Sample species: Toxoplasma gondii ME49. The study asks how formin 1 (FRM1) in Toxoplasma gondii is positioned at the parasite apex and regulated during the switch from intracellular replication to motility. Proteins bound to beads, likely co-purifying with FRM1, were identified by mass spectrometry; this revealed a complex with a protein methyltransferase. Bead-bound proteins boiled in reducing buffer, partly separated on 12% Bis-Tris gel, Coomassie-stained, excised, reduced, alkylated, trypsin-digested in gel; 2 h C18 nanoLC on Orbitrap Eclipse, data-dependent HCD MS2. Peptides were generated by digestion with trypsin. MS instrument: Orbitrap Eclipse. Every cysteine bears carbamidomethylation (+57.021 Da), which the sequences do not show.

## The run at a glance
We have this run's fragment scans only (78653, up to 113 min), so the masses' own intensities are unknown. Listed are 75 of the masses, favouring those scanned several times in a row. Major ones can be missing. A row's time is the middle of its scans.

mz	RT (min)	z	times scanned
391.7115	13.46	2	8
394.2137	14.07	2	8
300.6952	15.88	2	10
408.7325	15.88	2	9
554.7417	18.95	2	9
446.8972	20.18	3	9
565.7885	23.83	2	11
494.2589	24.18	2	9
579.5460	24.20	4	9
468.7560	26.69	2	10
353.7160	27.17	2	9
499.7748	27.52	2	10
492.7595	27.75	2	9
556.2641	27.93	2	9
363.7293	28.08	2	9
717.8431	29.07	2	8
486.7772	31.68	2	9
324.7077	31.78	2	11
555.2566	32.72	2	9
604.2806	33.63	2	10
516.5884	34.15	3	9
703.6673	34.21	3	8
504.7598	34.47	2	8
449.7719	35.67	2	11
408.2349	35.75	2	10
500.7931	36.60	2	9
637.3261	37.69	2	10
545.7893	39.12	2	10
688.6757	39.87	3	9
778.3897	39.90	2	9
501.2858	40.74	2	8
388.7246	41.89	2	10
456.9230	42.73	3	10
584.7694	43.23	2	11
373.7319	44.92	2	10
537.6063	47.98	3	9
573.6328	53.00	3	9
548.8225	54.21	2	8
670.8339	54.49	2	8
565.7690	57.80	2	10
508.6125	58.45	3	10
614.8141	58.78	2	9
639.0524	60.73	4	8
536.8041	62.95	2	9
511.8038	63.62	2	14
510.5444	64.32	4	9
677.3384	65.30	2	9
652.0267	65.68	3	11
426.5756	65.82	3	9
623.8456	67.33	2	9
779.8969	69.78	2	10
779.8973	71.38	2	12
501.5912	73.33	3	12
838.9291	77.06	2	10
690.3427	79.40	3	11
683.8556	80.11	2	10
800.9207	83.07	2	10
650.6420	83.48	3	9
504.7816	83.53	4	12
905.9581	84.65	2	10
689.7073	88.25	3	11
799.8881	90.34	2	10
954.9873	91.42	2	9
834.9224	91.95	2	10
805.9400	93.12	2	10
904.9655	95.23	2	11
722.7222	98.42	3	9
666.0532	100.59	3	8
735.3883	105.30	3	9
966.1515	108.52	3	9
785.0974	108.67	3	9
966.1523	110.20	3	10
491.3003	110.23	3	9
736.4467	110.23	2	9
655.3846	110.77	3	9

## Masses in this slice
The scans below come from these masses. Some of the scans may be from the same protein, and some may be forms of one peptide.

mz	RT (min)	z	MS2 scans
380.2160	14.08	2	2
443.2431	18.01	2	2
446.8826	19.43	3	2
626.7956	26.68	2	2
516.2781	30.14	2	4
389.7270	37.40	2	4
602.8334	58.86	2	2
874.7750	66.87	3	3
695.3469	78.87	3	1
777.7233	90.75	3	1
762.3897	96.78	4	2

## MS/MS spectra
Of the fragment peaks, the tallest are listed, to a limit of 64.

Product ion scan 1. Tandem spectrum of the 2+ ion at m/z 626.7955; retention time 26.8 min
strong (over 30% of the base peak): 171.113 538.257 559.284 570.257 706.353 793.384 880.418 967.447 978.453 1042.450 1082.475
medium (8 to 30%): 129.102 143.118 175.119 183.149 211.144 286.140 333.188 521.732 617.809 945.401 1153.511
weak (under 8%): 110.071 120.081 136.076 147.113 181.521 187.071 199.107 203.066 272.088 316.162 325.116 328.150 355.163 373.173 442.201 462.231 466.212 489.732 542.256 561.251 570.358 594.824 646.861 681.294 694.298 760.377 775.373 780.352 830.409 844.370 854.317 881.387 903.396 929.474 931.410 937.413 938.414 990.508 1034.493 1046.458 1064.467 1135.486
Top hit: VADSSSFPETGR
Probability: 99%
Other contenders: none in contention
Source protein: SNARE domain-containing protein (TGME49_204060, S8GE00)
Annotated peaks: 120.081 is imm. F | 143.118 is a2 | 171.113 is b2 | 175.119 is y1 | 187.071 is internal AD | 203.066 is internal DS | 286.140 is b3 | 316.162 is y3-NH3 | 328.150 is internal PET | 333.188 is y3 | 355.163 is b4-H2O | 373.173 is b4 | 462.231 is y4 | 542.256 is y5-NH3 | 559.284 is y5 | 694.298 is b7 | 706.353 is y6 | 775.373 is y7-H2O | 793.384 is y7 | 880.418 is y8 | 967.447 is y9 | 1064.467 is y10-H2O | 1082.475 is y10 | 1153.511 is y11

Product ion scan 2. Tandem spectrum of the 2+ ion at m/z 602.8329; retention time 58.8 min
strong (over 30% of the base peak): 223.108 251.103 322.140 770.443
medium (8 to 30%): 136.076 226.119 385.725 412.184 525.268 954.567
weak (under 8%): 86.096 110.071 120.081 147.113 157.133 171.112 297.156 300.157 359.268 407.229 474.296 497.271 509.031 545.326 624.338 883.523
Top hit: SYAIPQADIVK
Probability: 99%
Other contenders: none in contention
Source protein: BING4CT (NUC141) domain-containing protein (TGME49_268640, A0A125YTZ0)
Annotated peaks: 86.096 is imm. L/I | 136.076 is imm. Y | 147.113 is y1 | 223.108 is a2 | 226.119 is internal PQ | 251.103 is b2 | 297.156 is internal PQA | 300.157 is internal ADI | 322.140 is b3 | 359.268 is y3 | 385.725 is y7 2+ | 412.184 is internal PQAD | 474.296 is y4 | 525.268 is internal PQADI | 545.326 is y5 | 624.338 is internal PQADIV | 770.443 is y7 | 883.523 is y8 | 954.567 is y9

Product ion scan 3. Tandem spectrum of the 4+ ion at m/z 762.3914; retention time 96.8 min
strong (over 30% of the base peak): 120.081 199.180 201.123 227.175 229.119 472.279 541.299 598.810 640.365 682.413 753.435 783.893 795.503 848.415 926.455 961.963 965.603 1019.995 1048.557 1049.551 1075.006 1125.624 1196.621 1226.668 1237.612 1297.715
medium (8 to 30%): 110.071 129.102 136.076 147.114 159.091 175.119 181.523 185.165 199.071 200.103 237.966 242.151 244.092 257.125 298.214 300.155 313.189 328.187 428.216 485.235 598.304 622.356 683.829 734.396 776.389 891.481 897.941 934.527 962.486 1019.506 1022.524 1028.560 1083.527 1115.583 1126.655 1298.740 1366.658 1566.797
Top hit: DLAQLVLQQDAGVESIESQMQAAHSHIK
Probability: 99%
Other contenders: none in contention
Source protein: SNARE domain-containing protein (TGME49_204060, S8GE00)
Annotated peaks: 110.071 is imm. H | 129.102 is y1-H2O | 147.114 is y1 | 201.123 is a2 | 229.119 is b2 | 244.092 is internal DAG | 300.155 is b3 | 313.189 is internal LAQ | 428.216 is b4 | 485.235 is internal LQQD | 541.299 is b5 | 622.356 is b6-H2O | 640.365 is b6 | 683.829 is y12 2+ | 783.893 is y14 2+ | 848.415 is y15 2+ | 891.481 is y8 | 897.941 is y16 2+ | 926.455 is y17 2+ | 961.963 is y18 2+ | 1019.506 is y19 2+ | 1022.524 is y9 | 1075.006 is y20-NH3 2+ | 1083.527 is y20 2+ | 1237.612 is y11 | 1366.658 is y12 | 1566.797 is y14
Looks chimeric with: LLATCGILPLPLDK/2 at m/z 762.45, with 227.175 is b2 | 298.214 is b3 | 472.279 is y4 | 682.413 is y6 | 795.503 is y7 | 965.603 is y9 | 1297.715 is y12

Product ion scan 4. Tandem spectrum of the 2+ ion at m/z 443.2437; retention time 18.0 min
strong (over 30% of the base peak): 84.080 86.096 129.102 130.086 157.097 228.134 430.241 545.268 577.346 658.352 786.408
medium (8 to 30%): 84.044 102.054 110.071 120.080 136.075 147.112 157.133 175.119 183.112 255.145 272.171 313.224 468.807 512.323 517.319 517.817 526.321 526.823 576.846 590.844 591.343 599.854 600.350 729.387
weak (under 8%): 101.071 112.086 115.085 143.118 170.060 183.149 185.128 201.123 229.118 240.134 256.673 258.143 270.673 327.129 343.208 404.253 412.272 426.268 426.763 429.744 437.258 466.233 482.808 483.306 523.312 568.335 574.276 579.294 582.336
Top hit: VGAIDSAPR
Probability: 99%
Other contenders: none in contention
Source protein: BING4CT (NUC141) domain-containing protein (TGME49_268640, A0A125YTZ0)
Annotated peaks: 86.096 is imm. L/I | 112.086 is imm. R-NH3 | 129.102 is a2 | 157.097 is b2 | 157.133 is internal AI-CO | 175.119 is y1 | 185.128 is internal AI | 201.123 is internal ID-CO | 228.134 is b3 | 229.118 is internal ID | 255.145 is y2-NH3 | 272.171 is y2 | 343.208 is y3 | 430.241 is y4 | 545.268 is y5 | 658.352 is y6 | 729.387 is y7 | 786.408 is y8

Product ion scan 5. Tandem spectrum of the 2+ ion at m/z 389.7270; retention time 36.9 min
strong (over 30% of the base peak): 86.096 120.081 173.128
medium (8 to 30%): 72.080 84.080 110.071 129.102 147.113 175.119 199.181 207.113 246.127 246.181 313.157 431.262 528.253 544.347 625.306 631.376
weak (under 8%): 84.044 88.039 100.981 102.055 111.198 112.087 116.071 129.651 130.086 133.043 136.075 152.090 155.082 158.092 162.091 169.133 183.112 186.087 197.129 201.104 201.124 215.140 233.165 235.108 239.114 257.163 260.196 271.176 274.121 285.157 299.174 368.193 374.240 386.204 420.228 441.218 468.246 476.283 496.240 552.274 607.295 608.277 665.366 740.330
Top hit: FSIGGAVK
Probability: 99%
Other contenders: none in contention
Source protein: SNARE domain-containing protein (TGME49_204060, S8GE00)
Annotated peaks: 72.080 is imm. V | 84.080 is imm. K-NH3 | 86.096 is imm. L/I | 120.081 is imm. F | 129.102 is y1-H2O | 130.086 is y1-NH3 | 147.113 is y1 | 173.128 is internal SI-CO | 183.112 is internal SI-H2O | 186.087 is internal GGA | 201.124 is internal SI | 207.113 is a2 | 235.108 is b2 | 246.181 is y2 | 285.157 is internal GGAV | 299.174 is internal IGGA | 374.240 is y4 | 431.262 is y5 | 544.347 is y6 | 631.376 is y7

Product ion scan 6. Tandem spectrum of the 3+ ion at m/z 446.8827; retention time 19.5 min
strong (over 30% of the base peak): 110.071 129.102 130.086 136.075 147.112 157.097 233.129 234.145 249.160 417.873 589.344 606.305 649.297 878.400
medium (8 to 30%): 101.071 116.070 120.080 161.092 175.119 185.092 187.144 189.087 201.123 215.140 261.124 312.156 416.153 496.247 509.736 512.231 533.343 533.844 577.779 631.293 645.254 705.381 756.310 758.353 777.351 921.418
Top hit: SPYLTQHYDSK
Probability: 99%
Other contenders: none in contention
Source protein: BING4CT (NUC141) domain-containing protein (TGME49_268640, A0A125YTZ0)
Annotated peaks: 101.071 is imm. Q | 110.071 is imm. H | 129.102 is y1-H2O | 130.086 is y1-NH3 | 136.075 is imm. Y | 147.112 is y1 | 157.097 is a2 | 185.092 is b2 | 187.144 is internal LT-CO | 215.140 is internal LT | 233.129 is internal PY-CO | 234.145 is y2 | 261.124 is internal PY | 416.153 is internal HYD | 417.873 is y10 3+ | 496.247 is y8 2+ | 512.231 is y4 | 577.779 is y9 2+ | 649.297 is y5 | 777.351 is y6 | 878.400 is y7

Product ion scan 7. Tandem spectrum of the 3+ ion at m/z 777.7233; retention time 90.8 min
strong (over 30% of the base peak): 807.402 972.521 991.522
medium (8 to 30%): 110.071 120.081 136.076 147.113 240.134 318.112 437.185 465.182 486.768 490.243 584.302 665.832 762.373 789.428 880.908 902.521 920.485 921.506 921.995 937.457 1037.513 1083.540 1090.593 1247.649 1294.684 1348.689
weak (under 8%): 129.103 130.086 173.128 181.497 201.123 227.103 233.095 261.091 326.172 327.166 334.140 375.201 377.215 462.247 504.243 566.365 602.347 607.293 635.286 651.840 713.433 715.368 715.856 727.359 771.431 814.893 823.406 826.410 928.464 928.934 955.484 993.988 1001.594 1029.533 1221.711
Top hit: GSLSLLDCHTFQPLCEINVK
Probability: 99%
Other contenders: none in contention
Source protein: BING4CT (NUC141) domain-containing protein (TGME49_268640, A0A125YTZ0)
Annotated peaks: 110.071 is imm. H | 120.081 is imm. F | 129.103 is y1-H2O | 130.086 is y1-NH3 | 147.113 is y1 | 240.134 is b3-H2O | 327.166 is b4-H2O | 486.768 is y8 2+ | 602.347 is y5 | 607.293 is b11-H2O 2+ | 665.832 is y11-H2O 2+ | 762.373 is y6 | 814.893 is y13-NH3 2+ | 823.406 is y13 2+ | 880.908 is y14 2+ | 928.934 is y15-NH3 2+ | 937.457 is y15 2+ | 955.484 is y8-NH3 | 972.521 is y8 | 993.988 is y16 2+ | 1037.513 is y17 2+ | 1083.540 is y9-NH3 | 1247.649 is y10 | 1348.689 is y11
Looks chimeric with: MEGFVAIPFADTTR/2 at m/z 777.89, with 261.091 is b2 | 318.112 is b3 | 377.215 is y3 | 465.182 is b4 | 635.286 is b6 | 807.402 is y7 | 920.485 is y8 | 991.522 is y9 | 1090.593 is y10 | 1294.684 is y12

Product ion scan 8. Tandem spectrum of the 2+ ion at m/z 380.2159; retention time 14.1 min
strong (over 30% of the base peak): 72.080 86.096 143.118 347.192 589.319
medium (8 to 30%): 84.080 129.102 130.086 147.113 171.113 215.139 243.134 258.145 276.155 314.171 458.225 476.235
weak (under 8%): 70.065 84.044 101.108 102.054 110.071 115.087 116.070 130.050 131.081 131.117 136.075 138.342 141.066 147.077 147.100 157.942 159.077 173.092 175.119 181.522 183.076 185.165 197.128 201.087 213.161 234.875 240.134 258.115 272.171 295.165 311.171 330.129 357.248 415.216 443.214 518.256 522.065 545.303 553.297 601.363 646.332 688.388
Top hit: AVLAEEK
Probability: 80%
Other contenders: none in contention
Source protein: BING4CT (NUC141) domain-containing protein (TGME49_268640, A0A125YTZ0), if the peptide is right
Annotated peaks: 72.080 is imm. V | 84.044 is imm. E-H2O | 84.080 is imm. K-NH3 | 86.096 is imm. L/I | 101.108 is imm. K | 102.054 is imm. E | 129.102 is y1-H2O | 130.086 is y1-NH3 | 143.118 is a2 | 147.113 is y1 | 171.113 is b2 | 173.092 is internal AE-CO | 183.076 is internal AE-H2O | 185.165 is internal VL-CO | 201.087 is internal AE | 213.161 is internal VL | 258.145 is y2-H2O | 276.155 is y2 | 295.165 is y5 2+ | 314.171 is internal LAE | 330.129 is internal AEE | 443.214 is internal LAEE | 458.225 is y4-H2O | 476.235 is y4 | 589.319 is y5 | 688.388 is y6

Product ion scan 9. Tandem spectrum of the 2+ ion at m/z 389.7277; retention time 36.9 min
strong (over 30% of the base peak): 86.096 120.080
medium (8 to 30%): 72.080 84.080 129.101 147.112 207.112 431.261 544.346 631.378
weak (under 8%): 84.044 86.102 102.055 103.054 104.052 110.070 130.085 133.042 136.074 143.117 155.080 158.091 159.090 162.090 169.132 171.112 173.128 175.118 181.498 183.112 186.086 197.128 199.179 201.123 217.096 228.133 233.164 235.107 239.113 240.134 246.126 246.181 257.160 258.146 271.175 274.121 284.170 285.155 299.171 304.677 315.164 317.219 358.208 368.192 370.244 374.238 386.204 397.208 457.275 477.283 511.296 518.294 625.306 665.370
The same precursor as scan 5 and at about the same time. Recurring here: that scan's b2, y1, y2, y4, y5, y6 and y7.
Top hit: FSIGGAVK
Probability: 99%
Other contenders: none in contention
Source protein: SNARE domain-containing protein (TGME49_204060, S8GE00)
Annotated peaks: 72.080 is imm. V | 84.080 is imm. K-NH3 | 86.096 is imm. L/I | 120.080 is imm. F | 129.101 is y1-H2O | 130.085 is y1-NH3 | 143.117 is internal IG-CO | 147.112 is y1 | 171.112 is internal IG | 173.128 is internal SI-CO | 183.112 is internal SI-H2O | 186.086 is internal GGA | 201.123 is internal SI | 207.112 is a2 | 217.096 is b2-H2O | 228.133 is internal IGG | 235.107 is b2 | 240.134 is internal SIG-H2O | 246.181 is y2 | 258.146 is internal SIG | 285.155 is internal GGAV | 299.171 is internal IGGA | 315.164 is internal SIGG | 317.219 is y3 | 374.238 is y4 | 431.261 is y5 | 544.346 is y6 | 631.378 is y7

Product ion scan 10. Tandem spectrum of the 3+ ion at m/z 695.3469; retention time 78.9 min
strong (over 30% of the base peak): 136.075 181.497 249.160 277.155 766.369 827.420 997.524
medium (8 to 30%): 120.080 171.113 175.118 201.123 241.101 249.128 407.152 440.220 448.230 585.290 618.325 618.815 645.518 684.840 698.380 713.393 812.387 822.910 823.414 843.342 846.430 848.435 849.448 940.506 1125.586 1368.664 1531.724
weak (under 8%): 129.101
Top hit: YLYIYDQQGIELHCLR
Probability: 99%
Other contenders: none in contention
Source protein: BING4CT (NUC141) domain-containing protein (TGME49_268640, A0A125YTZ0)
Annotated peaks: 136.075 is imm. Y | 171.113 is internal GI | 175.118 is y1 | 249.160 is a2 | 277.155 is b2 | 440.220 is b3 | 448.230 is y3 | 585.290 is y4 | 618.325 is y10-H2O 2+ | 618.815 is y10-NH3 2+ | 684.840 is y11 2+ | 698.380 is y5 | 766.369 is y12 2+ | 822.910 is y13 2+ | 823.414 is y13 2+ 13C | 827.420 is y6 | 940.506 is y7 | 997.524 is y8 | 1125.586 is y9 | 1368.664 is y11 | 1531.724 is y12

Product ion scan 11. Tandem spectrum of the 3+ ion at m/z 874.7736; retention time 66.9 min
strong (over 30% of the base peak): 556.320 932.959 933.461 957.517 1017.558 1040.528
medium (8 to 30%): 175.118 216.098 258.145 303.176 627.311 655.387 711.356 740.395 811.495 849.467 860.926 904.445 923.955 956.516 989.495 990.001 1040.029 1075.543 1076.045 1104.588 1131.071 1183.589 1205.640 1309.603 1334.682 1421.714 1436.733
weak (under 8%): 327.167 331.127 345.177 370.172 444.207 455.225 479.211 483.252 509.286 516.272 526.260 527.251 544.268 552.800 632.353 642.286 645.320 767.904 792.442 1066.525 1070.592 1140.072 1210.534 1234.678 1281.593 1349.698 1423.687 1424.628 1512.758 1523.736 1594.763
Top hit: SGLSQATIGSGELSETSPAGHVPGVGAR
Probability: 99%
Other contenders: none in contention
Source protein: SNARE domain-containing protein (TGME49_204060, S8GE00)
Annotated peaks: 175.118 is y1 | 216.098 is internal SQ | 258.145 is b3 | 303.176 is y3 | 327.167 is b4-H2O | 331.127 is internal GSGE | 345.177 is b4 | 455.225 is b5-H2O | 509.286 is y11 2+ | 526.260 is b6-H2O | 527.251 is b6-NH3 | 544.268 is b6 | 552.800 is y12 2+ | 556.320 is y6 | 627.311 is b7-H2O | 645.320 is b7 | 655.387 is y7 | 711.356 is y15 2+ | 740.395 is b8-H2O | 767.904 is y16 2+ | 792.442 is y8 | 849.467 is y9 | 860.926 is y18 2+ | 904.445 is y19 2+ | 923.955 is y20-H2O 2+ | 932.959 is y20 2+ | 933.461 is y20 2+ 13C | 989.495 is y21 2+ | 990.001 is y21 2+ 13C | 1017.558 is y11 | 1040.029 is y22 2+ | 1040.528 is y22 2+ 13C | 1066.525 is y23-H2O 2+ | 1075.543 is y23 2+ | 1076.045 is y23 2+ 13C | 1104.588 is y12 | 1131.071 is y24-NH3 2+ | 1183.589 is b13-H2O | 1205.640 is y13 | 1334.682 is y14 | 1421.714 is y15

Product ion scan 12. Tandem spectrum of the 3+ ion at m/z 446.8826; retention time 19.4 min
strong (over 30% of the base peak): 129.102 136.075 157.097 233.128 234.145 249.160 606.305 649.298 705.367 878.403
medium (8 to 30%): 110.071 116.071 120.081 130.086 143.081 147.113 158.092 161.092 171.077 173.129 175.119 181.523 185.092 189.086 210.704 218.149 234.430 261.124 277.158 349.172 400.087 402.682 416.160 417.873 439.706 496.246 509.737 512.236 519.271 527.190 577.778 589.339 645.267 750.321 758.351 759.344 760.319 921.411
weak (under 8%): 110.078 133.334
The same precursor as scan 6 and at about the same time. Shared peaks include scan 6's y1, y2, y4, y5, y7, y8 2+, y9 2+ and y10 3+.
Top hit: SPYLTQHYDSK
Probability: 99%
Other contenders: none in contention
Source protein: BING4CT (NUC141) domain-containing protein (TGME49_268640, A0A125YTZ0)
Annotated peaks: 110.071 is imm. H | 129.102 is y1-H2O | 130.086 is y1-NH3 | 136.075 is imm. Y | 147.113 is y1 | 157.097 is a2 | 185.092 is b2 | 233.128 is internal PY-CO | 234.145 is y2 | 261.124 is internal PY | 349.172 is y3 | 416.160 is internal HYD | 417.873 is y10 3+ | 439.706 is y7 2+ | 496.246 is y8 2+ | 512.236 is y4 | 577.778 is y9 2+ | 649.298 is y5 | 759.344 is y6-H2O | 878.403 is y7

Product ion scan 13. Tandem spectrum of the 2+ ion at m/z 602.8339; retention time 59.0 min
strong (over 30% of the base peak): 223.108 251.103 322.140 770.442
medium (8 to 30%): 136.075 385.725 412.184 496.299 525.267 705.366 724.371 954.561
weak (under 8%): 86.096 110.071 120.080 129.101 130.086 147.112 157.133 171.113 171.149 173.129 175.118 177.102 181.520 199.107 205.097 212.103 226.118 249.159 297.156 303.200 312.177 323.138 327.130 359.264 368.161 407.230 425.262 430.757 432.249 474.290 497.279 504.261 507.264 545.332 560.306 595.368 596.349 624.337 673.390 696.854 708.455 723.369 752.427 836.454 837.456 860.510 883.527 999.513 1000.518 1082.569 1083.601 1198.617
The same precursor as scan 2 and at about the same time. Shared peaks include that scan's y1, y3, y4, y5, y7, y7 2+, y8 and y9.
Top hit: SYAIPQADIVK
Probability: 99%
Other contenders: none in contention
Source protein: BING4CT (NUC141) domain-containing protein (TGME49_268640, A0A125YTZ0)
Annotated peaks: 86.096 is imm. L/I | 129.101 is y1-H2O | 130.086 is y1-NH3 | 136.075 is imm. Y | 147.112 is y1 | 223.108 is a2 | 226.118 is internal PQ | 251.103 is b2 | 297.156 is internal PQA | 322.140 is b3 | 359.264 is y3 | 385.725 is y7 2+ | 412.184 is internal PQAD | 474.290 is y4 | 525.267 is internal PQADI | 545.332 is y5 | 624.337 is internal PQADIV | 673.390 is y6 | 752.427 is y7-H2O | 770.442 is y7 | 883.527 is y8 | 954.561 is y9

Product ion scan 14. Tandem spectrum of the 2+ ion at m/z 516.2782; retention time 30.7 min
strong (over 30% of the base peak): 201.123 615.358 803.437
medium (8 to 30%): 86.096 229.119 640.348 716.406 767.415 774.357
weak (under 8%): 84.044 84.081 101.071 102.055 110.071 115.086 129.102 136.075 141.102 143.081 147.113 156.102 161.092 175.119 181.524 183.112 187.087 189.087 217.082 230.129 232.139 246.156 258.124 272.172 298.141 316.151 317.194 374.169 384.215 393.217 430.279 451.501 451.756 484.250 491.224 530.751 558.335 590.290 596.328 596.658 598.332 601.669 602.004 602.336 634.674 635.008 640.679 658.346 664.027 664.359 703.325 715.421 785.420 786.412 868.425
Top hit: DISTGQIAAR
Probability: 99%
Other contenders: none in contention
Source protein: BING4CT (NUC141) domain-containing protein (TGME49_268640, A0A125YTZ0)
Annotated peaks: 84.044 is imm. Q-NH3 | 86.096 is imm. L/I | 101.071 is imm. Q | 115.086 is internal AA-CO | 143.081 is internal AA | 161.092 is internal ST-CO | 175.119 is y1 | 189.087 is internal ST | 201.123 is a2 | 229.119 is b2 | 246.156 is y2 | 298.141 is b3-H2O | 316.151 is b3 | 317.194 is y3 | 374.169 is internal STGQ | 393.217 is y8-H2O 2+ | 430.279 is y4 | 558.335 is y5 | 598.332 is y6-NH3 | 615.358 is y6 | 716.406 is y7 | 785.420 is y8-H2O | 803.437 is y8

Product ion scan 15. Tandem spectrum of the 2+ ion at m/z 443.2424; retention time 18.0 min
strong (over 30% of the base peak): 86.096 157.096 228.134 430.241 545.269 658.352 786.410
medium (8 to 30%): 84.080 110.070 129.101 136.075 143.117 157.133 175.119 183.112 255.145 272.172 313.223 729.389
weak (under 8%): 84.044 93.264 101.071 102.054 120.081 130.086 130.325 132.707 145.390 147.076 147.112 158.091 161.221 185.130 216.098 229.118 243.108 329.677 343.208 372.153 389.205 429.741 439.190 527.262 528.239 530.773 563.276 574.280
The same precursor as scan 4 and at about the same time. Shared peaks include scan 4's y1, y2, y3, y4, y5, y6, y7 and y8.
Top hit: VGAIDSAPR
Probability: 99%
Other contenders: none in contention
Source protein: BING4CT (NUC141) domain-containing protein (TGME49_268640, A0A125YTZ0)
Annotated peaks: 86.096 is imm. L/I | 129.101 is a2 | 157.096 is b2 | 157.133 is internal AI-CO | 158.091 is y1-NH3 | 175.119 is y1 | 185.130 is internal AI | 228.134 is b3 | 229.118 is internal ID | 255.145 is y2-NH3 | 272.172 is y2 | 329.677 is y6 2+ | 343.208 is y3 | 430.241 is y4 | 527.262 is y5-H2O | 528.239 is y5-NH3 | 545.269 is y5 | 658.352 is y6 | 729.389 is y7 | 786.410 is y8

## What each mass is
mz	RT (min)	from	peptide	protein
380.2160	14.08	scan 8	AVLAEEK (uncertain)	BING4CT (NUC141) domain-containing protein (A0A125YTZ0), if the peptide is right
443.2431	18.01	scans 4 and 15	VGAIDSAPR	BING4CT (NUC141) domain-containing protein (A0A125YTZ0)
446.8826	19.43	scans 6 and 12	SPYLTQHYDSK	BING4CT (NUC141) domain-containing protein (A0A125YTZ0)
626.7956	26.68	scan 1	VADSSSFPETGR	SNARE domain-containing protein (S8GE00)
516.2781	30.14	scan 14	DISTGQIAAR	BING4CT (NUC141) domain-containing protein (A0A125YTZ0)
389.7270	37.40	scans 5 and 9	FSIGGAVK	SNARE domain-containing protein (S8GE00)
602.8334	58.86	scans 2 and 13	SYAIPQADIVK	BING4CT (NUC141) domain-containing protein (A0A125YTZ0)
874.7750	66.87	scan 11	SGLSQATIGSGELSETSPAGHVPGVGAR	SNARE domain-containing protein (S8GE00)
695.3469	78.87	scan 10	YLYIYDQQGIELHCLR	BING4CT (NUC141) domain-containing protein (A0A125YTZ0)
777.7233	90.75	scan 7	GSLSLLDCHTFQPLCEINVK	BING4CT (NUC141) domain-containing protein (A0A125YTZ0)
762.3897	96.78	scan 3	DLAQLVLQQDAGVESIESQMQAAHSHIK	SNARE domain-containing protein (S8GE00)

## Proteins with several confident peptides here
- Scans 1, 3, 5, 9 and 11: 4 peptides of SNARE domain-containing protein (TGME49_204060, S8GE00). These scans cover residues 162-173, 306-333 and 423-458 of its 494 residues.
- Scans 2, 4, 6, 7, 10, 12, 13, 14 and 15: 6 peptides of BING4CT (NUC141) domain-containing protein (TGME49_268640, A0A125YTZ0). These scans cover residues 119-129, 167-186, 208-223, 253-262, 385-395 and 469-477 of its 568 residues. Scan 8 may belong here too.